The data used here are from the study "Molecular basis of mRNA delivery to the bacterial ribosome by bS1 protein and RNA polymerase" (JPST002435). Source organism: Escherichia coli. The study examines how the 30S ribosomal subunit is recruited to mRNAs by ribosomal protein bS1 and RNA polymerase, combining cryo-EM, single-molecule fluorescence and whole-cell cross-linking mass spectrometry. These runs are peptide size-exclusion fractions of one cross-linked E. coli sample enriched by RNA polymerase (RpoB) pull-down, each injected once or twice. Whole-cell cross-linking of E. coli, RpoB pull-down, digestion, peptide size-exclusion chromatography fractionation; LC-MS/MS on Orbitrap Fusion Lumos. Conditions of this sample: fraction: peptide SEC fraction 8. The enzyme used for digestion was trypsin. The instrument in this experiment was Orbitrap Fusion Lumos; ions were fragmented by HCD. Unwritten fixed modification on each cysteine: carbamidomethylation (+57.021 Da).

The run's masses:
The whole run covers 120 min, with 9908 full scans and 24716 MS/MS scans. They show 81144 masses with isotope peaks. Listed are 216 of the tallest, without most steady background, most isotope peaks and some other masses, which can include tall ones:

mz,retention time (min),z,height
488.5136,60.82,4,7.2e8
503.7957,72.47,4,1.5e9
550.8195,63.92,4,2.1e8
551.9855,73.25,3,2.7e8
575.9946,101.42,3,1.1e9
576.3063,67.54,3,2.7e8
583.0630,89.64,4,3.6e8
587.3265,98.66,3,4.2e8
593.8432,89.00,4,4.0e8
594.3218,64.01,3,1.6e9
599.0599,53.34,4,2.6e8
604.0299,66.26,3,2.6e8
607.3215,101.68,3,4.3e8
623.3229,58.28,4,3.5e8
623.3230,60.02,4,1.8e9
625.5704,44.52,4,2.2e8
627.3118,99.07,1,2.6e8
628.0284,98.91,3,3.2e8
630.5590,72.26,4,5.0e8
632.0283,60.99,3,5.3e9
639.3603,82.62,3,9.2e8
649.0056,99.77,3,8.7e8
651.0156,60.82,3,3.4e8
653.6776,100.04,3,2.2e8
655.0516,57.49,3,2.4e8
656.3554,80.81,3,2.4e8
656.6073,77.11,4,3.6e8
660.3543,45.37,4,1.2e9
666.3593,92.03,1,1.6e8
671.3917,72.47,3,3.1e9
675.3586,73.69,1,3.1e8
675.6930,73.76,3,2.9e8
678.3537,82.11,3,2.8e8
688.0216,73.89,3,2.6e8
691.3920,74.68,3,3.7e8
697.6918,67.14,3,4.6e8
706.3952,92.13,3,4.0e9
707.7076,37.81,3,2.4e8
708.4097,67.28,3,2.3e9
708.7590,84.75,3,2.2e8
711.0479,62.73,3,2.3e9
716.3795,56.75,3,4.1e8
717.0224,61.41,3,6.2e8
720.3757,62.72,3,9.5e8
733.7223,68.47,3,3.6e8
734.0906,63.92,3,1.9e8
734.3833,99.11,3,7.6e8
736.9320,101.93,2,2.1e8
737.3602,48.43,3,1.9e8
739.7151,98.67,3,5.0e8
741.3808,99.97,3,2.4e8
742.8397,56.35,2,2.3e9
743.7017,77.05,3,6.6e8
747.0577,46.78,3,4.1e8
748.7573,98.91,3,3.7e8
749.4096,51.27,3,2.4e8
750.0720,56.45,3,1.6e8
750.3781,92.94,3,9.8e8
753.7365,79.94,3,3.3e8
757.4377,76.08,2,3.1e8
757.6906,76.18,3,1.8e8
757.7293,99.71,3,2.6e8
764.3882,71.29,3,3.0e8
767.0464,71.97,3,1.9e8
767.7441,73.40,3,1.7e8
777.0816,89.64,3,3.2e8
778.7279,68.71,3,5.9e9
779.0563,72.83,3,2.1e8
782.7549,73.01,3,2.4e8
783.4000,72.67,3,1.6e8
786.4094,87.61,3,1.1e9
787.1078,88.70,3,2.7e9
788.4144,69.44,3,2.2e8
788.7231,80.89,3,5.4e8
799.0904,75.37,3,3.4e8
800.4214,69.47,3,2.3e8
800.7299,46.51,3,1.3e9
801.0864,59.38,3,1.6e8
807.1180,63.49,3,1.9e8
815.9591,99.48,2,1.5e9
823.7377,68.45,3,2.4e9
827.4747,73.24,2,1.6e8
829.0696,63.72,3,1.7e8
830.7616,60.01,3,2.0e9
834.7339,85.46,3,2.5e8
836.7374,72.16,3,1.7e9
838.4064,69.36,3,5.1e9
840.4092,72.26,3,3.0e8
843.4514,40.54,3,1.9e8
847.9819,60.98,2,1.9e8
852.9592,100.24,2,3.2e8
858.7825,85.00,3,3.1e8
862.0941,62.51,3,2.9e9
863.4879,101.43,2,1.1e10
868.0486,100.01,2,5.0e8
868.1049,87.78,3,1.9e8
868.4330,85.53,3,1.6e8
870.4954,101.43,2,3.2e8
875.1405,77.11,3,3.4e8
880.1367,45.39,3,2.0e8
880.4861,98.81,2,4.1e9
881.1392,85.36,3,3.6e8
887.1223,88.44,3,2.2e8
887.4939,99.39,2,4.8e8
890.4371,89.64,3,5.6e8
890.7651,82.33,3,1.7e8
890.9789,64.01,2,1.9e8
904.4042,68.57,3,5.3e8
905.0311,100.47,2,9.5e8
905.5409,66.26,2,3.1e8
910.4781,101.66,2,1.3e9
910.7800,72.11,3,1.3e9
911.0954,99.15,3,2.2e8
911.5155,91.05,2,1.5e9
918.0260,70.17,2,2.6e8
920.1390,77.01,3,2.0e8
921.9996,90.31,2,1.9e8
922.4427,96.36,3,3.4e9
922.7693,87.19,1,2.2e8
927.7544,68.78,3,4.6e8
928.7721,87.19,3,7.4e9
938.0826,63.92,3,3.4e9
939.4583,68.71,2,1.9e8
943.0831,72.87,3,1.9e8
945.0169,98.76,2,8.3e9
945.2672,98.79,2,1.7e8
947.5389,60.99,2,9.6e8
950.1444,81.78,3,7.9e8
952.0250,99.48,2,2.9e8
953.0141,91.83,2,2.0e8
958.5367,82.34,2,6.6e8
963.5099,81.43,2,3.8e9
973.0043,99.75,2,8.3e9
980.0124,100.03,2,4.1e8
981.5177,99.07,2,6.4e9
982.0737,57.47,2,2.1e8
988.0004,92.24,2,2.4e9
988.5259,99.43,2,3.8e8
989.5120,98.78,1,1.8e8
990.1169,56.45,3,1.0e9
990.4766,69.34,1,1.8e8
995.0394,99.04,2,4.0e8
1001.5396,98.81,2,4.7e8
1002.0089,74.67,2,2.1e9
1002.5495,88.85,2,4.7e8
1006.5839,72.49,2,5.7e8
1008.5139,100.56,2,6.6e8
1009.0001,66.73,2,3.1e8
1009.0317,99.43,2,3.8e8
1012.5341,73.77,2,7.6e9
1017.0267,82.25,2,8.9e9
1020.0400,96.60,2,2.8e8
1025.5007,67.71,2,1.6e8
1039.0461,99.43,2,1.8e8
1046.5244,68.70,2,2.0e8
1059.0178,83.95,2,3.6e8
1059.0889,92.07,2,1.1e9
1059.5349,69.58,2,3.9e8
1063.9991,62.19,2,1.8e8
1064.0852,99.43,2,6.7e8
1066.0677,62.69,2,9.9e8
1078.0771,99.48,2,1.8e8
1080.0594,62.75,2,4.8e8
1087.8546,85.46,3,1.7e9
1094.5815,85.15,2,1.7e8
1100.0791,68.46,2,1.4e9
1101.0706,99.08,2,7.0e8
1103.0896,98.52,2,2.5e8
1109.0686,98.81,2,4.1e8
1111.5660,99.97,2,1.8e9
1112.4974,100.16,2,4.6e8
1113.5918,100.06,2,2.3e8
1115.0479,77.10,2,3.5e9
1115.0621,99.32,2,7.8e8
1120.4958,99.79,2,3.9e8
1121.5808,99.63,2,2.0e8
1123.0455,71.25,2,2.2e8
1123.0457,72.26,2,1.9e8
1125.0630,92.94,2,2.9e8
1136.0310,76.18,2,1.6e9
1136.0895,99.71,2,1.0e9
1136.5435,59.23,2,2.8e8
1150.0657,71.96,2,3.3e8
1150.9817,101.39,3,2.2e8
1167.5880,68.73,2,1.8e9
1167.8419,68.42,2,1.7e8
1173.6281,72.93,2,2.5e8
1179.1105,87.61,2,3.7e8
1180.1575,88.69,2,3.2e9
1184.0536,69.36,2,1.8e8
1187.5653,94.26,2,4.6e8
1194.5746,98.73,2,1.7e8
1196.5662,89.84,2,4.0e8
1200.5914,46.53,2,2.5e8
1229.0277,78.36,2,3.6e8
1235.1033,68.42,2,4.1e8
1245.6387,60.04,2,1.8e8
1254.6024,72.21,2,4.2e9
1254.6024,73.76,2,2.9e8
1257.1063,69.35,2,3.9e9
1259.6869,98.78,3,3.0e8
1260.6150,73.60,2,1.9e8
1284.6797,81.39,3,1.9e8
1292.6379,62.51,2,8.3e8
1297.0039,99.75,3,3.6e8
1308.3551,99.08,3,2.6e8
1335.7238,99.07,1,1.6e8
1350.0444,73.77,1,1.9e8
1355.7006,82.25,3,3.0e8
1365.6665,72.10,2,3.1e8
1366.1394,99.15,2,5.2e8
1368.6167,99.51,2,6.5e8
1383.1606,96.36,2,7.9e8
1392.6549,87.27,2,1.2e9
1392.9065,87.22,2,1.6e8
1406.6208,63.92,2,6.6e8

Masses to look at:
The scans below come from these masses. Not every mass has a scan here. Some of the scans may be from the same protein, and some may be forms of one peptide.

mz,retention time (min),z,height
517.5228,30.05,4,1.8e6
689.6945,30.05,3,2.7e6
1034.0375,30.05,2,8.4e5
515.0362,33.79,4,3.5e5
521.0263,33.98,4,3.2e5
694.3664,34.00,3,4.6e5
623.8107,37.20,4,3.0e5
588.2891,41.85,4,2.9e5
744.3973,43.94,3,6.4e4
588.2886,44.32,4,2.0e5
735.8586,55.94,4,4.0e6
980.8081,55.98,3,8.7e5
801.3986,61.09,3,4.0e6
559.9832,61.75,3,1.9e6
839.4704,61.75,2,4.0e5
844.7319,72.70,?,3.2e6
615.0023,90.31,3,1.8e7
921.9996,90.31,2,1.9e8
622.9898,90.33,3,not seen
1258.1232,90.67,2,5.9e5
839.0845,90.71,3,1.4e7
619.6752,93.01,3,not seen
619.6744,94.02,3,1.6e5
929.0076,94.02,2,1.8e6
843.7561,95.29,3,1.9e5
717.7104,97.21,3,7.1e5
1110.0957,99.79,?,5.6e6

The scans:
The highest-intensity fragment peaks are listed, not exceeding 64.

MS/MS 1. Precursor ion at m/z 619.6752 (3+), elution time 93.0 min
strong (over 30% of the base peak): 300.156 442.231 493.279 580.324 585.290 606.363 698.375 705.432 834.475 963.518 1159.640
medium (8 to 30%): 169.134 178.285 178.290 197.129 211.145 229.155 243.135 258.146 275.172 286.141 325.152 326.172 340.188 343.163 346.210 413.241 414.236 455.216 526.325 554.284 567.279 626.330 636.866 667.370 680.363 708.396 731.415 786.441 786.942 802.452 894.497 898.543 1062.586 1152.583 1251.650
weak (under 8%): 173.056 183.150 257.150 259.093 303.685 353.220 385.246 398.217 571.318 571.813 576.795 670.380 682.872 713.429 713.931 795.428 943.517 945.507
Ion assignments: y2+ +QK = 275.17, y3+ +A = 346.21, y4+ +F = 493.28, y5+ +I = 606.36, y5++ = 303.69, y6+ +V = 705.43, y6++ = 353.22, y7+ +E = 834.48, y8+ +E = 963.52, y9+ +V = 1062.59, y10+ +P = 1159.64, y10++ = 580.32, y11++ +I = 636.87, y12++ +E(+14.02) = 708.40, y14++ +GV = 786.44, b2+ +GD = 173.06, b3+ +L = 286.14, b4+ +G = 343.16, b5+ +V = 442.23, b6+ +E(+14.02) = 585.29, b7+ +I = 698.38, b8+ +P = 795.43, b9+ +V = 894.50, b11+ +EE = 1152.58, b12+ +V = 1251.65, y8-H2O+ = 945.51, y10-H2O++ = 571.32, y10-NH3++ = 571.81, b4-H2O+ = 325.15, b6-H2O+ = 567.28, b7-H2O+ = 680.36, a3+ = 258.15, a5+ = 414.24, a7+ = 670.38, int. PV-CO = 169.13, int. IP-CO = 183.15, int. PV = 197.13, int. IP = 211.15, int. E(+14.02)I-CO = 229.16, int. VE(+14.02) = 243.14, int. E(+14.02)I = 257.15, int. EE = 259.09, int. GVE(+14.02) = 300.16, int. PVE = 326.17, int. LGVE(+14.02) = 413.24, int. PVEE = 455.22, int. PVEEV = 554.28, int. PVEEVI = 667.37, y14++ M+1 = 786.94
Ranked matches: {"GDLGVE(+14.02)IPVEEVIFAQK": "fairly high"}
Source protein: Pyruvate kinase I (pykF, P0AD62)

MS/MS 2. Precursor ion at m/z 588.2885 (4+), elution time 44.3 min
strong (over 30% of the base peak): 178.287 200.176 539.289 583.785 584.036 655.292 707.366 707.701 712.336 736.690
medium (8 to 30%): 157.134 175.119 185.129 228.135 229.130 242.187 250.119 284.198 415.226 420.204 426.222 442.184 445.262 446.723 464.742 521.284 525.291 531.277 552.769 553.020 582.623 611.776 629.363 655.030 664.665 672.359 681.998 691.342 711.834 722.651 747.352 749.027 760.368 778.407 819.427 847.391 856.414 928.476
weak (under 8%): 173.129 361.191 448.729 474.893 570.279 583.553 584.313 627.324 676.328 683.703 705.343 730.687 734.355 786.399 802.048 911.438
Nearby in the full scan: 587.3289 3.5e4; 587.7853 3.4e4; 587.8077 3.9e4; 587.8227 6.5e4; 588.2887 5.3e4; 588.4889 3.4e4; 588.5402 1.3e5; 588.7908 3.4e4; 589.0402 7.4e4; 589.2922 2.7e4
Ion assignments: no ion series assigned
Ranked matches: unidentified

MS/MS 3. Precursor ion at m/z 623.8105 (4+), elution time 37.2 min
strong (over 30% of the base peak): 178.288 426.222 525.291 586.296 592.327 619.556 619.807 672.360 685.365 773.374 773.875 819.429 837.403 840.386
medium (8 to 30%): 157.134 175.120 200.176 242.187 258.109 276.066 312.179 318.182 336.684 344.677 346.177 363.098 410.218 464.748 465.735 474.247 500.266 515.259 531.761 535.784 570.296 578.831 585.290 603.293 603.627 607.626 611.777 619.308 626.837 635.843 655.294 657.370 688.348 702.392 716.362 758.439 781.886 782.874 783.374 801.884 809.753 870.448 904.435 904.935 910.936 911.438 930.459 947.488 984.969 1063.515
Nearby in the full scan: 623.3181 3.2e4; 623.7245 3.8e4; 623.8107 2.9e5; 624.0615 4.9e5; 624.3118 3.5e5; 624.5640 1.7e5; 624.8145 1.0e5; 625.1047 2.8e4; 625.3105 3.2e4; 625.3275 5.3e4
Ion assignments: y1+ +R = 175.12, y2+ +H = 312.18, y3+ +N = 426.22, y4+ +V = 525.29, y5+ +F = 672.36, y5++ = 336.68, y6+ +F = 819.43, y6++ = 410.22, y7+ +Q = 947.49, y7++ = 474.25, y8++ +D = 531.76, y9++ +C = 611.78, y10++ +S = 655.29, y13++ +AAL = 782.87, y14++ +D = 840.39, y15++ +K = 904.44, y15+++ = 603.29, b5+ = 515.26, b6+ +A = 586.30, b7+ +V = 685.37, b9++ +KD = 464.75, b10++ +A = 500.27, b11++ +A = 535.78, b12++ +L = 592.33, b13++ +S = 635.84, b15++ +CD = 773.37, b16++ +Q = 837.40, b17++ +F = 910.94, b17+++ = 607.63, y7-NH3+ = 930.46, y7-NH3++ = 465.74, y13-H2O++ = 773.88, b13-H2O++ = 626.84, a7+ = 657.37, precursor-H2O++++ = 619.31, precursor-NH3++++ = 619.56, int. DAA = 258.11, int. CD = 276.07, int. SCD = 363.10, y15+++ M+1 = 603.63, precursor-NH3++++ M+1 = 619.81, y13++ M+1 = 783.37, y15++ M+1 = 904.94, b17++ M+1 = 911.44
Ranked matches: {"RAASEAVKDAALSCDQFFVNHR": "high"}
Source protein: Small ribosomal subunit protein uS2 (rpsB, P0A7V2)

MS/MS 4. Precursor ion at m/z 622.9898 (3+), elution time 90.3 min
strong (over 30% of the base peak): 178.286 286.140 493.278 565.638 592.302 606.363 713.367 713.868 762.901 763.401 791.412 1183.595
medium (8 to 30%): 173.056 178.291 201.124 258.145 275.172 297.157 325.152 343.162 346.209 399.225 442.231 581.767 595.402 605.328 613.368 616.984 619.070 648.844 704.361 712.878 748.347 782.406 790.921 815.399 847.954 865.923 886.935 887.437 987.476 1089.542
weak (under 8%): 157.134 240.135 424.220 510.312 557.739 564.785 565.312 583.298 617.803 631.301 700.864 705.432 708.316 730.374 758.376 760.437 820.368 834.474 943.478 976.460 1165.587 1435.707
Relative to scan 1, the neutral mass is about 9.94 Da heavier. Recurring here: that scan's b3+, b4+, b5+, y2+, y3+, y4+, y5+ and y6+. Shifted by that mass, divided by the ion's charge: that scan's y12++ to 713.37, y14++ to 791.41.
Ion assignments: y2+ +QK = 275.17, y3+ +A = 346.21, y4+ +F = 493.28, y5+ +I = 606.36, y6+ +V = 705.43, y8+ +EE(+23.96) = 987.48, y10+ +PV = 1183.60, y10++ = 592.30, y11++ +I = 648.84, y12++ +E = 713.37, y13++ +V = 762.90, y14++ +G = 791.41, y15++ +L = 847.95, y15+++ = 565.64, b2+ +GD = 173.06, b3+ +L = 286.14, b4+ +G = 343.16, b5+ +V = 442.23, y10-H2O+ = 1165.59, y10-H2O++ = 583.30, y12-H2O++ = 704.36, y14-H2O++ = 782.41, b4-H2O+ = 325.15, b5-H2O+ = 424.22, b8-H2O+ = 763.40, a3+ = 258.15, precursor-H2O+++ = 616.98, int. LGVE = 399.23, y12++ M+1 = 713.87
Ranked matches: {"GDLGVEIPVEEVIFAQK with an aluminium ion in place of three protons (+23.958 Da) (unlocalised)": "fairly high"}
Source protein: Pyruvate kinase I (pykF, P0AD62)

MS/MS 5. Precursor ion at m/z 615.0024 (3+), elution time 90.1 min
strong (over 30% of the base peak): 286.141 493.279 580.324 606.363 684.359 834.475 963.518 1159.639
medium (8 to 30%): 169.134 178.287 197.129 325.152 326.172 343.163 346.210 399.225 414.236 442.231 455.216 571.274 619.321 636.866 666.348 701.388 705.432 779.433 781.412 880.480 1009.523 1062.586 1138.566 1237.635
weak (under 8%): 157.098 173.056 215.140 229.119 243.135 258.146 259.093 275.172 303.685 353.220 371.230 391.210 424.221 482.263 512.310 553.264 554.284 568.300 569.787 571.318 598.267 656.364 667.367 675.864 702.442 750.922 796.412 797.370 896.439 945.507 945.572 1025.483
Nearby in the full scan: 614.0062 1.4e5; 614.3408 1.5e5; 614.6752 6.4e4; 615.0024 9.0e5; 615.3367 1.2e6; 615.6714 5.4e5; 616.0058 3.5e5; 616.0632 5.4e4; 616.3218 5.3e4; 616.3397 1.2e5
Relative to scan 1, this peptide measures about 14.02 Da lighter. The peaks in common include scan 1's y6+, y6++, y7+, y8+, y9+, y10+, y10++ and y11++. Shifted by that mass: scan 1's b6+ to 571.27, b7+ to 684.36, b8+ to 781.41, b9+ to 880.48, b11+ to 1138.57.
Ion assignments: y2+ +QK = 275.17, y3+ +A = 346.21, y4+ +F = 493.28, y5+ +I = 606.36, y5++ = 303.69, y6+ +V = 705.43, y6++ = 353.22, y7+ +E = 834.48, y8+ +E = 963.52, y8++ = 482.26, y9+ +V = 1062.59, y10+ +P = 1159.64, y10++ = 580.32, y11++ +I = 636.87, y12++ +E = 701.39, y13++ +V = 750.92, y14++ +G = 779.43, b2+ +GD = 173.06, b3+ +L = 286.14, b4+ +G = 343.16, b5+ +V = 442.23, b6+ +E = 571.27, b7+ +I = 684.36, b8+ +P = 781.41, b9+ +V = 880.48, b10+ +E = 1009.52, b11+ +E = 1138.57, b12+ +V = 1237.64, y8-H2O+ = 945.51, y10-H2O++ = 571.32, b4-H2O+ = 325.15, b5-H2O+ = 424.22, b6-H2O+ = 553.26, b7-H2O+ = 666.35, a3+ = 258.15, a5+ = 414.24, a7+ = 656.36, int. GV = 157.10, int. PV-CO = 169.13, int. PV = 197.13, int. EI-CO = 215.14, int. DL = 229.12, int. EI = 243.14, int. EE = 259.09, int. PVE = 326.17, int. LGVE = 399.23, int. PVEE = 455.22, int. PVEEV = 554.28, int. PVEEVI = 667.37
Ranked matches: {"GDLGVEIPVEEVIFAQK": "high"}
Source protein: Pyruvate kinase I (pykF, P0AD62)

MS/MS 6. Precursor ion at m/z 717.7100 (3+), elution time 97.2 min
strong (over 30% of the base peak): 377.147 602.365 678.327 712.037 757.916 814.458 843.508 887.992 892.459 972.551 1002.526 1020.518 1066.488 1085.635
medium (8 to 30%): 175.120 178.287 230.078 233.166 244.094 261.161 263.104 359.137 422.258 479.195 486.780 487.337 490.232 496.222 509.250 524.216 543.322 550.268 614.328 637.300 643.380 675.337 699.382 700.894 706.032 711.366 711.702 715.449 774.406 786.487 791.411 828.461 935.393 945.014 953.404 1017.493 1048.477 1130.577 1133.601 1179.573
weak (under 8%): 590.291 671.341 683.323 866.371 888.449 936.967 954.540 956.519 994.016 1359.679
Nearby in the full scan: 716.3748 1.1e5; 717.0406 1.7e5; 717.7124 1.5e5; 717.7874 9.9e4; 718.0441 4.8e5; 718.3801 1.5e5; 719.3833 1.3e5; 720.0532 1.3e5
Ion assignments: y1+ +R = 175.12, y4+ +ALK = 487.34, y5+ +D = 602.37, y6+ +I = 715.45, y7+ +A = 786.49, y8+ +G = 843.51, y8++ = 422.26, y9+ +E = 972.55, y9++ = 486.78, y10+ +L = 1085.64, y10++ = 543.32, y12++ +SL = 643.38, y13++ +D = 700.89, y14++ +N = 757.92, y15++ +I = 814.46, y16++ +F = 887.99, y17++ +N = 945.01, y9-H2O+ = 954.54, b3-NH3+ = 359.14, b8-NH3+ = 935.39, b9-NH3+ = 1048.48, precursor-NH3+++ = 711.70, int. ND = 230.08, int. FIND = 490.23, precursor-NH3+++ M+1 = 712.04
Ranked matches: {"FNNFINDSLLEGAIDALKR via the M+1 peak": "fairly high"}
Source protein: 6,7-dimethyl-8-ribityllumazine synthase (ribH, P61717)
Probable second peptide in the scan: IFVDEAVNELQTIQDM(+15.99)LR/3 at m/z 717.37, with b2+ = 261.16, y4+ = 550.27, b6+ = 675.34, y5+ = 678.33, b7+ = 774.41, y6+ = 791.41, b8+ = 888.45, y7+ = 892.46, b9+ = 1017.49, y8+ = 1020.52, b10+ = 1130.58, y9+ = 1133.60, b12+ = 1359.68

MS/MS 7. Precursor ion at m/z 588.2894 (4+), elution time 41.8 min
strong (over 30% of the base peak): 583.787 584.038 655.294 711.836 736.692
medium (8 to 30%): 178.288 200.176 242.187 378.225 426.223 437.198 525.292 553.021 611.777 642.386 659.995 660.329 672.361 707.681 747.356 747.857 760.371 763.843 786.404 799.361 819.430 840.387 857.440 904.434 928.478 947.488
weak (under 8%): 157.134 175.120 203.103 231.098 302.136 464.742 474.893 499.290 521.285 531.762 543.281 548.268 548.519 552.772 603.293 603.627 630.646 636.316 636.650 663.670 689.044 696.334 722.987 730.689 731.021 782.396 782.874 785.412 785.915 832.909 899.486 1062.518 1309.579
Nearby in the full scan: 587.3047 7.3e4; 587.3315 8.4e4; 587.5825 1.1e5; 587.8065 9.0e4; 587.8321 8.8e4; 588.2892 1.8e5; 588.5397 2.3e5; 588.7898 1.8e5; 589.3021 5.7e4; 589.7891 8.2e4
Relative to scan 3, the neutral mass is about 142.08 Da lighter. The peaks in common include scan 3's y7+, y8++, y9++, y10++, y13++, y14++, y15++ and y15+++. Moved by the same mass, divided by the ion's charge: scan 3's b7+ to 543.28 (b6+ here), b11++ to 464.74 (b10++ here), b12++ to 521.29 (b11++ here).
Ion assignments: y1+ +R = 175.12, y3+ +NH = 426.22, y4+ +V = 525.29, y5+ +F = 672.36, y6+ +F = 819.43, y7+ +Q = 947.49, y8+ +D = 1062.52, y8++ = 531.76, y9++ +C = 611.78, y10+ +S = 1309.58, y10++ = 655.29, y10+++ = 437.20, y11++ +L = 711.84, y11+++ = 474.89, y12++ +A = 747.36, y13++ +A = 782.87, y14++ +D = 840.39, y15++ +K = 904.43, y15+++ = 603.29, y16+++ +V = 636.32, y17+++ +A = 660.00, y18+++ +E(+14.02) = 707.68, y19+++ +S = 736.69, y19++++ = 552.77, y20+++ +A = 760.37, b6+ = 543.28, b8+ +KD = 786.40, b9+ +A = 857.44, b10+ +A = 928.48, b10++ = 464.74, b11++ +L = 521.29, precursor-H2O++++ = 583.79, precursor-NH3++++ = 584.04, int. SE(+14.02)-CO = 203.10, int. SE(+14.02) = 231.10, int. ASE(+14.02) = 302.14, y19++++ M+1 = 553.02, y15+++ M+1 = 603.63, y16+++ M+1 = 636.65, y17+++ M+1 = 660.33, y12++ M+1 = 747.86
Ranked matches: {"AASE(+14.02)AVKDAALSCDQFFVNHR": "medium"}
Source protein: Small ribosomal subunit protein uS2 (rpsB, P0A7V2), if the peptide is right

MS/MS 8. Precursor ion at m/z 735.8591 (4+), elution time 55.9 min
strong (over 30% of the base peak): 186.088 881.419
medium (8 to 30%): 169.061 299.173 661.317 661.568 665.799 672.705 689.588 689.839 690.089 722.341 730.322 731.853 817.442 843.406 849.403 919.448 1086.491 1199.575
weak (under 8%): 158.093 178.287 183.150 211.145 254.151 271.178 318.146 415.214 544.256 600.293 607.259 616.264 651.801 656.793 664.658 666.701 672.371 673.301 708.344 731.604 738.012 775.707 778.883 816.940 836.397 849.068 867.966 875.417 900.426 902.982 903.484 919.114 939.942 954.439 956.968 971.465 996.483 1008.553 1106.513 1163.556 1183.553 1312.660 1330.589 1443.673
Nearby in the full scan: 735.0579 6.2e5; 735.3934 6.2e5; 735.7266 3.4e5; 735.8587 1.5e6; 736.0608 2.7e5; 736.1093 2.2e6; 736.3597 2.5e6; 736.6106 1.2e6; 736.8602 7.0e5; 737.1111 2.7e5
Ion assignments: y3+ +HMK = 415.21, y4+ +E = 544.26, y5+ +E = 673.30, y6+ +G = 730.32, y7+ +L = 843.41, y8+ +Q = 971.47, y9+ +D = 1086.49, y10+ +L = 1199.58, y10++ = 600.29, y11+ +I = 1312.66, y20++ = 1106.51, y20+++ = 738.01, y21+++ +L = 775.71, y23+++ +GY = 849.07, y24+++ +P = 881.42, y24++++ = 661.32, y25+++ +L = 919.11, y25++++ = 689.59, b2+ +AN = 186.09, b3+ +L = 299.17, y8-NH3+ = 954.44, b2-NH3+ = 169.06, b18-NH3++ = 919.45, a2+ = 158.09, a3+ = 271.18, precursor-NH3++++ = 731.60, int. LP-CO = 183.15, int. LP = 211.15, int. PGY = 318.15, y24++++ M+1 = 661.57, y25++++ M+1 = 689.84, y25++++ M+2 = 690.09, precursor-NH3++++ M+1 = 731.85, y23+++ M+1 = 849.40
Ranked matches: {"ANLPGYLGNCHSSGTVILDQLGEEHMK": "high"}
Source protein: Phosphopentomutase (deoB, P0A6K8)

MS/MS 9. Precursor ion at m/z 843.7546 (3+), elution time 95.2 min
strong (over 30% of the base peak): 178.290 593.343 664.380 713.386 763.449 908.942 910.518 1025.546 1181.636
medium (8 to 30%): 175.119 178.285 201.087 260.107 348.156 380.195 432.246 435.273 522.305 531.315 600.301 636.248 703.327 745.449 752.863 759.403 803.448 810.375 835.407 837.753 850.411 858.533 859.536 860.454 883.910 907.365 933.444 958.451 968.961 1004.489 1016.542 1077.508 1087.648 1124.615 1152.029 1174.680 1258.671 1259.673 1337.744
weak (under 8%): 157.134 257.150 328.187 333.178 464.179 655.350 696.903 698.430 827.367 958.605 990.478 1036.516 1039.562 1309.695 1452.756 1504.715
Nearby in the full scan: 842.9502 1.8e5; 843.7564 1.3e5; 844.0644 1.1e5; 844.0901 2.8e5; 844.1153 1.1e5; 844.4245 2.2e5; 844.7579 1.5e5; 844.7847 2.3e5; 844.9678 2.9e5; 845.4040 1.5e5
Ion assignments: y1+ +R = 175.12, y3+ +FI = 435.27, y4+ +S = 522.31, y5+ +A = 593.34, y6+ +A = 664.38, y7+ +V = 763.45, y8+ +F = 910.52, y9+ +D = 1025.55, y10+ +V = 1124.62, y11+ +G = 1181.64, y12+ +Q = 1309.70, y12++ = 655.35, y13+ +E(+14.02) = 1452.76, y15++ +GC = 835.41, y16++ +F = 908.94, b5+ = 600.30, b6+ +I = 713.39, b7+ +F = 860.45, b9+ +GC = 1077.51, b12++ +E(+14.02)QG = 703.33, b13+ +V = 1504.72, b13++ = 752.86, b14++ +D = 810.38, b15++ +F = 883.91, b16++ +V = 933.44, b17++ +A = 968.96, b18++ +A = 1004.49, precursor-H2O+++ = 837.75
Ranked matches: {"DKQDLIFGCE(+14.02)QGVDFVAASFIR": "fairly high"}
Source protein: Pyruvate kinase I (pykF, P0AD62)

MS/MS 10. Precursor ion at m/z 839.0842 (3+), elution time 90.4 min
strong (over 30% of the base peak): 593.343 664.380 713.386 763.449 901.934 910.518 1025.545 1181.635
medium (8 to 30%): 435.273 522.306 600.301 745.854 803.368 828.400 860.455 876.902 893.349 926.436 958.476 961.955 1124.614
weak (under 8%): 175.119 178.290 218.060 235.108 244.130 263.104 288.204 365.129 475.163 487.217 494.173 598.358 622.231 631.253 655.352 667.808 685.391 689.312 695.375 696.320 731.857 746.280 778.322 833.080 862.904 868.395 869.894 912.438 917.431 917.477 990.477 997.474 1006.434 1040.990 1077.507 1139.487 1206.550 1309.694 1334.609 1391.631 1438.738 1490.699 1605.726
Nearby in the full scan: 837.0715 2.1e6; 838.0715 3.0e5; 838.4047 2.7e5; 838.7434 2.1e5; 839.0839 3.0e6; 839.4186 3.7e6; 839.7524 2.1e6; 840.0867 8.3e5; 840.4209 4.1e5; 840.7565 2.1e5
Against scan 9, this peptide measures about 14.01 Da lighter. Shared peaks include that scan's y6+, y7+, y8+, y9+, y10+, y11+, y12+ and y12++. Shifted by that mass, divided by the ion's charge: that scan's b12++ to 696.32, b13+ to 1490.70, b13++ to 745.85, b14++ to 803.37, b15++ to 876.90.
Ion assignments: y1+ +R = 175.12, y2+ +I = 288.20, y3+ +F = 435.27, y4+ +S = 522.31, y5+ +A = 593.34, y6+ +A = 664.38, y7+ +V = 763.45, y8+ +F = 910.52, y9+ +D = 1025.55, y10+ +V = 1124.61, y11+ +G = 1181.64, y12+ +Q = 1309.69, y12++ = 655.35, y13+ +E = 1438.74, y15++ +GC = 828.40, y16++ +F = 901.93, y17++ +I = 958.48, b2+ +DK = 244.13, b4+ +QD = 487.22, b5+ +L = 600.30, b6+ +I = 713.39, b7+ +F = 860.46, b8+ +G = 917.48, b9+ +C = 1077.51, b10+ +E = 1206.55, b11+ +Q = 1334.61, b11++ = 667.81, b12+ +G = 1391.63, b12++ = 696.32, b13+ +V = 1490.70, b13++ = 745.85, b14+ +D = 1605.73, b14++ = 803.37, b15++ +F = 876.90, b16++ +V = 926.44, b17++ +A = 961.96, b18++ +A = 997.47, b19++ +S = 1040.99, b4-H2O++ = 235.11, b6-H2O+ = 695.38, b15-NH3++ = 868.40, b16-H2O++ = 917.43, a6+ = 685.39, precursor-H2O+++ = 833.08, int. GC = 218.06, int. DF = 263.10, int. FGC = 365.13, int. GCEQ = 475.16, int. FGCE = 494.17
Ranked matches: {"DKQDLIFGCEQGVDFVAASFIR": "high"}
Source protein: Pyruvate kinase I (pykF, P0AD62)

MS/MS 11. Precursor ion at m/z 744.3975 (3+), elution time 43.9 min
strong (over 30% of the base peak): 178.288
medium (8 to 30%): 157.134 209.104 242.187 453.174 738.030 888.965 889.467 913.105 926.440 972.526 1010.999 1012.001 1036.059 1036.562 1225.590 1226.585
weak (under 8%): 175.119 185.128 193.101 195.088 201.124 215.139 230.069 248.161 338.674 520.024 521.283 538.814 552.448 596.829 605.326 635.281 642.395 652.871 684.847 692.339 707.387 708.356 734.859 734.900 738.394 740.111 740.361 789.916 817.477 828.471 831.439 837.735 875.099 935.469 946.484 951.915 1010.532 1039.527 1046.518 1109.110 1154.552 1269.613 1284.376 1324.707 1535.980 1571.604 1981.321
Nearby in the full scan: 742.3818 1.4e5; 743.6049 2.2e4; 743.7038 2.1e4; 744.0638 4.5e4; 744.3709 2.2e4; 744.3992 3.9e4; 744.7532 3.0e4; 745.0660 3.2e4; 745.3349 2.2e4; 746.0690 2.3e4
Ion assignments: y2+ +TK = 248.16, y6+ = 692.34, y8+ +YA = 926.44, y9+ +I = 1039.53, y10+ +D = 1154.55, y11+ +A = 1225.59, b2+ +HG = 195.09, b5+ +QVV = 521.28, b7+ +SV = 707.39, b11++ = 538.81, b13++ +DI = 652.87, b18++ = 935.47, y4-NH3++ = 201.12, y11+ M+1 = 1226.59
Ranked matches: {"HGQVVSVGKIADIYANCGITK via the M+1 peak": "high"}
Source protein: Phosphopentomutase (deoB, P0A6K8)

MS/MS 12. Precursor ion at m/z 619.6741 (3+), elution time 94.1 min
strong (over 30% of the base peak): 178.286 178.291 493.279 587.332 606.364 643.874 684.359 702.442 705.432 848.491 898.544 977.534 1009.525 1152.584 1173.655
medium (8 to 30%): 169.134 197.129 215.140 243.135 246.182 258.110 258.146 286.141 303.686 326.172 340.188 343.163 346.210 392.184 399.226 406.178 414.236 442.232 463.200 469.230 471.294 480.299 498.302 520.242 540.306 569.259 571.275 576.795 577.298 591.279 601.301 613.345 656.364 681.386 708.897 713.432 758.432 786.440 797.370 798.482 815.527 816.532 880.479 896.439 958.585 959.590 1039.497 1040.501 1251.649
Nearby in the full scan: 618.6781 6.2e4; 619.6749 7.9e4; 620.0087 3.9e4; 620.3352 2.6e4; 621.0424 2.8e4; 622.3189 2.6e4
The same precursor as scan 1. A modification may sit on another residue here, which would move the fragments between the two sites. The peaks in common include that scan's b11+, b12+, y3+, y4+, y5+, y5++, y6+ and y14++.
Ion assignments: y3+ +AQK = 346.21, y4+ +F = 493.28, y5+ +I = 606.36, y5++ = 303.69, y6+ +V = 705.43, y7+ +E(+14.02) = 848.49, y8+ +E = 977.53, y10+ +PV = 1173.66, y10++ = 587.33, y11++ +I = 643.87, y14++ +GVE = 786.44, b3+ +GDL = 286.14, b4+ +G = 343.16, b5+ +V = 442.23, b6+ +E = 571.28, b7+ +I = 684.36, b9+ +PV = 880.48, b10+ +E = 1009.53, b11+ +E(+14.02) = 1152.58, b12+ +V = 1251.65, a3+ = 258.15, a5+ = 414.24, a7+ = 656.36, int. PV-CO = 169.13, int. PV = 197.13, int. EI-CO = 215.14, int. EI = 243.14, int. PVE = 326.17, int. EIP = 340.19, int. LGVE = 399.23, int. PVEE(+14.02) = 469.23, int. PVEE(+14.02)VI = 681.39
Ranked matches: {"GDLGVEIPVEE(+14.02)VIFAQK": "fairly high"}
Source protein: Pyruvate kinase I (pykF, P0AD62)

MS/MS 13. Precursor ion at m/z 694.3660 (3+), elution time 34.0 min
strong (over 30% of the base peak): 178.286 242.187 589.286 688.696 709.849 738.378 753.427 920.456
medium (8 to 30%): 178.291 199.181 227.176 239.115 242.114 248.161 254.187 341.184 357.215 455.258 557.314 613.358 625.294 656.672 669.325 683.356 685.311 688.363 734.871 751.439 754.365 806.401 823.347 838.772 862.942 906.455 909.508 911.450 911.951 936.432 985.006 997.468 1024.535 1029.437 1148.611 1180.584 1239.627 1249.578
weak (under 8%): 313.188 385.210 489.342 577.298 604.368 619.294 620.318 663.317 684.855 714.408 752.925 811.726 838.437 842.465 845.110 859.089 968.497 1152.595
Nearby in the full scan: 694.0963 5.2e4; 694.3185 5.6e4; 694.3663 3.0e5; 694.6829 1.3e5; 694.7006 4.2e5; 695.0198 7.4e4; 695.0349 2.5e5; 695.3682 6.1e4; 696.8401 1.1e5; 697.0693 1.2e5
Ion assignments: y2+ +TK = 248.16, y4+ +KL = 489.34, y5+ +D = 604.37, y6+ +F = 751.44, y8+ +GT = 909.51, y8++ = 455.26, y9+ +D = 1024.54, y10+ +Q = 1152.60, y11+ +S = 1239.63, y11++ = 620.32, y13++ +TQ = 734.87, y14++ +E(+14.02) = 806.40, y15++ +L = 862.94, y16++ +D = 920.46, y17+++ +K = 656.67, b2+ +LK = 242.19, b3+ +D = 357.22, b5+ +LE(+14.02) = 613.36, b6+ +T = 714.41, b7+ +Q = 842.47, y16-H2O++ = 911.45, y16-NH3++ = 911.95, precursor-H2O+++ = 688.36, precursor-NH3+++ = 688.70
Ranked matches: {"LKDLE(+14.02)TQSQDGTFDKLTK": "fairly high"}
Source protein: Small ribosomal subunit protein uS2 (rpsB, P0A7V2)

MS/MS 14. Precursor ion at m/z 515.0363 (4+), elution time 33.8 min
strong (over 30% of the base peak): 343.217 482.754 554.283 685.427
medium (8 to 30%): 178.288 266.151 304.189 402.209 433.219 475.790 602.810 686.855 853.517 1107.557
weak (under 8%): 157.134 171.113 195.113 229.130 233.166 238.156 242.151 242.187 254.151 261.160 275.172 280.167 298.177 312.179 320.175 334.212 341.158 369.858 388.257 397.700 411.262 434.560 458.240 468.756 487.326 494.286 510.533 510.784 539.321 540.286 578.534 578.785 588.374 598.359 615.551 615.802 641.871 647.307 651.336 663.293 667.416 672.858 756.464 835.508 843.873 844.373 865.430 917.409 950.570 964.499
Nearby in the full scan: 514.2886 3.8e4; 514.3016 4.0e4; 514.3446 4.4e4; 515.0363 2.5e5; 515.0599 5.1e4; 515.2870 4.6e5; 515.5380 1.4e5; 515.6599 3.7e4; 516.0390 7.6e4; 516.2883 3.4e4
Ion assignments: y2+ +QK = 275.17, y3+ +L = 388.26, y4+ +V = 487.33, y5+ +T = 588.37, y6+ +P = 685.43, y6++ = 343.22, y7+ +A = 756.46, y8+ +P = 853.52, y9+ +P = 950.57, y9++ = 475.79, b6++ = 341.16, b7++ +L = 397.70, b8+ +A = 865.43, b8++ = 433.22, b9+ +V = 964.50, b9++ = 482.75, b10+ +E(+14.02) = 1107.56, b10++ = 554.28, b10+++ = 369.86, b11++ +P = 602.81, b11+++ = 402.21, b12++ +P = 651.34, b12+++ = 434.56, b13++ +A = 686.86, b13+++ = 458.24, y6-H2O+ = 667.42, y6-H2O++ = 334.21, y8-H2O+ = 835.51, b6-H2O+ = 663.29, precursor-H2O++++ = 510.53, precursor-NH3++++ = 510.78, int. AV = 171.11, int. PP = 195.11, int. LQ = 242.15, int. PPA = 266.15, int. PTV-H2O = 280.17, int. PTV = 298.18, int. PTVL = 411.26, int. PTVLQ = 539.32
Ranked matches: {"TGNRHDLAVE(+14.02)PPAPTVLQK": "fairly high"}
Source protein: Phosphopentomutase (deoB, P0A6K8)

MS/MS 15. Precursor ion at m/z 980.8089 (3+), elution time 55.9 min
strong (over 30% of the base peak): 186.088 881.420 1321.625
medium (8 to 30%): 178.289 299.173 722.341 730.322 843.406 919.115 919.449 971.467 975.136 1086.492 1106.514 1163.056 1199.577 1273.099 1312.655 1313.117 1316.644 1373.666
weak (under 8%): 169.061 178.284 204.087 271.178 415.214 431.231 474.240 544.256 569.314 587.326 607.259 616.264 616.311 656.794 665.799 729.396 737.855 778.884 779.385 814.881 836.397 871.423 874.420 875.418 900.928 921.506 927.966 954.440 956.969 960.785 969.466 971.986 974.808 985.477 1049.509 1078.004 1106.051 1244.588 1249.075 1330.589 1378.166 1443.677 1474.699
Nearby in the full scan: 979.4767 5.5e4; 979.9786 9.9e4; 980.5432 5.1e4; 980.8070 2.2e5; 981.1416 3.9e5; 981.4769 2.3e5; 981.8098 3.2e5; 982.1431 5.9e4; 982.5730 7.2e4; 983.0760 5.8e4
The same neutral mass as scan 8, at another charge and at about the same time. Shared peaks include that scan's y7+, y8+, y9+, y10+, y11+, y20++, y24+++ and y25+++.
Ion assignments: y3+ +HMK = 415.21, y4+ +E = 544.26, y6+ +GE = 730.32, y7+ +L = 843.41, y8+ +Q = 971.47, y9+ +D = 1086.49, y10+ +L = 1199.58, y11+ +I = 1312.66, y19++ = 1078.00, y20++ +G = 1106.51, y21++ +L = 1163.06, y22++ +Y = 1244.59, y23++ +G = 1273.10, y24++ +P = 1321.63, y24+++ = 881.42, y25++ +L = 1378.17, y25+++ = 919.12, b2+ +AN = 186.09, b3+ +L = 299.17, b6+ +PGY = 616.31, b7+ +L = 729.40, b16++ = 814.88, b17++ +I = 871.42, b18++ +L = 927.97, b19++ +D = 985.48, b20++ +Q = 1049.51, b21++ +L = 1106.05, y8-NH3+ = 954.44, y24-NH3++ = 1313.12, b2-NH3+ = 169.06, b18-NH3++ = 919.45, a3+ = 271.18, precursor-H2O+++ = 974.81, precursor-NH3+++ = 975.14, int. LPGY = 431.23
Ranked matches: {"ANLPGYLGNCHSSGTVILDQLGEEHMK": "high"}
Source protein: Phosphopentomutase (deoB, P0A6K8)

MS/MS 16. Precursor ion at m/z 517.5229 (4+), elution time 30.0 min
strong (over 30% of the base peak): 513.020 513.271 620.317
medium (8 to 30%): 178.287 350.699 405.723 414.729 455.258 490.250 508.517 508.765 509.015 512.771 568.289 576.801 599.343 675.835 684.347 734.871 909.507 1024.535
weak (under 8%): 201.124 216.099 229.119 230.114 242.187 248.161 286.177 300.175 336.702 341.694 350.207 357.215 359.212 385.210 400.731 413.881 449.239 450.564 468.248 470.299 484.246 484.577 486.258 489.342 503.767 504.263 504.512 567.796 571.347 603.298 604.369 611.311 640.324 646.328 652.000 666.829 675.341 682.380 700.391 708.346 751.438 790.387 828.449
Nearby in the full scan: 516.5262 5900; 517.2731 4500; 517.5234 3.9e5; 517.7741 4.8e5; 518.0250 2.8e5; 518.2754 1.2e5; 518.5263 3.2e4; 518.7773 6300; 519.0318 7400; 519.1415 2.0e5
Against scan 13, this peptide measures about 14.01 Da lighter. The peaks in common include scan 13's y4+, y5+, y6+, y8+, y8++, y9+, y11++ and y13++. Shifted by that mass, divided by the ion's charge: that scan's b5+ to 599.34, b6+ to 700.39, b7+ to 828.45, y17+++ to 652.00.
Ion assignments: y2+ +TK = 248.16, y4+ +KL = 489.34, y5+ +D = 604.37, y6+ +F = 751.44, y8+ +GT = 909.51, y8++ = 455.26, y9+ +D = 1024.54, y9++ = 512.77, y10++ +Q = 576.80, y11++ +S = 620.32, y11+++ = 413.88, y12++ +Q = 684.35, y13++ +T = 734.87, y13+++ = 490.25, y17+++ = 652.00, b2+ +LK = 242.19, b3+ +D = 357.22, b4+ +L = 470.30, b5+ +E = 599.34, b5++ = 300.18, b6+ +T = 700.39, b6++ = 350.70, b7+ +Q = 828.45, b7++ = 414.73, y9-H2O++ = 503.77, y9-NH3++ = 504.26, y10-H2O++ = 567.80, y10-NH3++ = 568.29, y11-H2O++ = 611.31, y12-H2O++ = 675.34, y12-NH3++ = 675.84, y14-H2O++ = 790.39, b6-H2O+ = 682.38, b6-H2O++ = 341.69, b7-H2O++ = 405.72, b8-H2O++ = 449.24, a5+ = 571.35, precursor-H2O++++ = 513.02, precursor-NH3++++ = 513.27, int. DL-CO = 201.12, int. QS = 216.10, int. DL = 229.12, int. TQ = 230.11, int. KDLE = 486.26
Ranked matches: {"LKDLETQSQDGTFDKLTK": "high"}
Source protein: Small ribosomal subunit protein uS2 (rpsB, P0A7V2)

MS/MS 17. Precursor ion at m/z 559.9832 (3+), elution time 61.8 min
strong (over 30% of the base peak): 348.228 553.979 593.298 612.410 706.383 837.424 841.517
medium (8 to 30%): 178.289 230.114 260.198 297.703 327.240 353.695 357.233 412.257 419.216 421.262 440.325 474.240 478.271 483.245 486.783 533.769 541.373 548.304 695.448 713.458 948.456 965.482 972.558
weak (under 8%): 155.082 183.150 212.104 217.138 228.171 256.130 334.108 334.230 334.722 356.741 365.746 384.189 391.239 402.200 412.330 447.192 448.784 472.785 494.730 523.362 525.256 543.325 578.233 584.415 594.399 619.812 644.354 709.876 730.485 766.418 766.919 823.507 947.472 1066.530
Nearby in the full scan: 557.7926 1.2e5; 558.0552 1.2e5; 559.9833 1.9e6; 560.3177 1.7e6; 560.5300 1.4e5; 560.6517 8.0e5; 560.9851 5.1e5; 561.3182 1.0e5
Ion assignments: y2+ +IK = 260.20, y3+ +M = 391.24, y4+ +S = 478.27, y5+ +D = 593.30, y6+ +L = 706.38, y6++ = 353.70, y7+ +M = 837.42, y7++ = 419.22, y8+ +Q = 965.48, y8++ = 483.25, y9+ +T = 1066.53, y9++ = 533.77, y11++ +TA = 619.81, b2+ +KV = 228.17, b3+ +V = 327.24, b4+ +I = 440.33, b5+ +T = 541.37, b6+ +A = 612.41, b7+ +T = 713.46, b7++ = 357.23, b8+ +Q = 841.52, b8++ = 421.26, b9+ +M = 972.56, b9++ = 486.78, b10++ +L = 543.33, b12++ +DS = 644.35, b13++ +M = 709.88, b14++ +I = 766.42, y8-H2O+ = 947.47, y8-NH3+ = 948.46, y8-H2O++ = 474.24, y9-NH3++ = 525.26, b5-H2O+ = 523.36, b6-H2O+ = 594.40, b6-H2O++ = 297.70, b7-H2O+ = 695.45, b7-H2O++ = 348.23, b8-H2O+ = 823.51, b8-H2O++ = 412.26, a4+ = 412.33, a6+ = 584.42, precursor-H2O+++ = 553.98, int. TQ-H2O = 212.10, int. TQ = 230.11, int. DSM = 334.11, int. TATQ = 402.20, int. MLDS = 447.19, b14++ M+1 = 766.92
Ranked matches: {"KVVITATQMLDSMIK": "high"}
Source protein: Pyruvate kinase I (pykF, P0AD62)

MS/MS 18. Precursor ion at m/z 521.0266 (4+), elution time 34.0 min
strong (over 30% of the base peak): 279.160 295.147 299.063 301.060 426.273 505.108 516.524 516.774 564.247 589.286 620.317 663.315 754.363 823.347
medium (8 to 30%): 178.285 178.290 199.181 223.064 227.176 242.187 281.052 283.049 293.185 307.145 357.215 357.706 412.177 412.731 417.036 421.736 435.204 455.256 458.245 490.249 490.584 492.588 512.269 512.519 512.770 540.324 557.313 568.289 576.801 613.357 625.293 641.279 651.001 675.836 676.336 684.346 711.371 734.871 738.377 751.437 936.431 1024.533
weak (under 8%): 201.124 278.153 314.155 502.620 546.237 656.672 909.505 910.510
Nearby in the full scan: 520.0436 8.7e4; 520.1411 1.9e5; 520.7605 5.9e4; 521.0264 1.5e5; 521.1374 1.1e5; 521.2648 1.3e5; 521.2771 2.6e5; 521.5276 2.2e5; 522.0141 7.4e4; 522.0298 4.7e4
Same neutral mass as scan 13, in a different charge state and at about the same time. Shared peaks include scan 13's b5+, y6+, y8+, y8++, y9+, y11++, y13++ and y17+++.
Ion assignments: y6+ = 751.44, y8+ +GT = 909.51, y8++ = 455.26, y9+ +D = 1024.53, y9++ = 512.77, y10++ +Q = 576.80, y11++ +S = 620.32, y12++ +Q = 684.35, y13++ +T = 734.87, y13+++ = 490.25, y17+++ = 656.67, b2+ +LK = 242.19, b3+ +D = 357.22, b5+ +LE(+14.02) = 613.36, b6++ +T = 357.71, b7++ +Q = 421.74, y10-NH3++ = 568.29, y12-NH3++ = 675.84, b7-H2O++ = 412.73, precursor-H2O++++ = 516.52, precursor-NH3++++ = 516.77, y13+++ M+1 = 490.58, y12-NH3++ M+1 = 676.34, y8+ M+1 = 910.51
Ranked matches: {"LKDLE(+14.02)TQSQDGTFDKLTK": "fairly high"}
Source protein: Small ribosomal subunit protein uS2 (rpsB, P0A7V2)

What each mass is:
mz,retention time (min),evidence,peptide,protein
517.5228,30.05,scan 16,LKDLETQSQDGTFDKLTK,rpsB
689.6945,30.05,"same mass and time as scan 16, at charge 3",LKDLETQSQDGTFDKLTK,rpsB
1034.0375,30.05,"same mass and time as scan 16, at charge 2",LKDLETQSQDGTFDKLTK,rpsB
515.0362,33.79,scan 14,TGNRHDLAVE(+14.02)PPAPTVLQK,deoB
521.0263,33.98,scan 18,LKDLE(+14.02)TQSQDGTFDKLTK,rpsB
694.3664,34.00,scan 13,LKDLE(+14.02)TQSQDGTFDKLTK,rpsB
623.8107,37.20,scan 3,RAASEAVKDAALSCDQFFVNHR,rpsB
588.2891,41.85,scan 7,AASE(+14.02)AVKDAALSCDQFFVNHR (uncertain),"rpsB, if the peptide is right"
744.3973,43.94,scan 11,HGQVVSVGKIADIYANCGITK via the M+1 peak,deoB
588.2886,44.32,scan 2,unassigned,-
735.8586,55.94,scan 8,ANLPGYLGNCHSSGTVILDQLGEEHMK,deoB
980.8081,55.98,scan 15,ANLPGYLGNCHSSGTVILDQLGEEHMK,deoB
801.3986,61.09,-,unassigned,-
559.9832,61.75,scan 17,KVVITATQMLDSMIK,pykF
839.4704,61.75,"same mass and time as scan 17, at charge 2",KVVITATQMLDSMIK,pykF
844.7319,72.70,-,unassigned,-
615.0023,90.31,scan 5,GDLGVEIPVEEVIFAQK,pykF
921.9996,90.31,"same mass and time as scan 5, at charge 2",GDLGVEIPVEEVIFAQK,pykF
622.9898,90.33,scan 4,GDLGVEIPVEEVIFAQK with an aluminium ion in place of three protons (+23.958 Da) (unlocalised),pykF
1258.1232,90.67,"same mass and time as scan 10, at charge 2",DKQDLIFGCEQGVDFVAASFIR,pykF
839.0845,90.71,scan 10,DKQDLIFGCEQGVDFVAASFIR,pykF
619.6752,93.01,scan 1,GDLGVE(+14.02)IPVEEVIFAQK,pykF
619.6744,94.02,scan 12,GDLGVEIPVEE(+14.02)VIFAQK,pykF
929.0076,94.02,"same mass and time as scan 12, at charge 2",GDLGVEIPVEE(+14.02)VIFAQK,pykF
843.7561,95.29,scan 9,DKQDLIFGCE(+14.02)QGVDFVAASFIR,pykF
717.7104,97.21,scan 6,FNNFINDSLLEGAIDALKR via the M+1 peak,ribH
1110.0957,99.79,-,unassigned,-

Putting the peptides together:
- Scans 1, 4, 5, 9, 10, 12 and 17: 3 peptides of Pyruvate kinase I (pykF, P0AD62). These scans cover residues 174-195, 245-261 and 272-286 of its 470 residues.
- Scans 3, 13, 16 and 18: 2 peptides of Small ribosomal subunit protein uS2 (rpsB, P0A7V2). These scans cover residues 74-95 and 114-131 of its 241 residues. Scan 7 may belong here too.
- Scans 8, 11, 14 and 15: 3 peptides of Phosphopentomutase (deoB, P0A6K8). These scans cover residues 136-162, 227-245 and 251-271 of its 407 residues.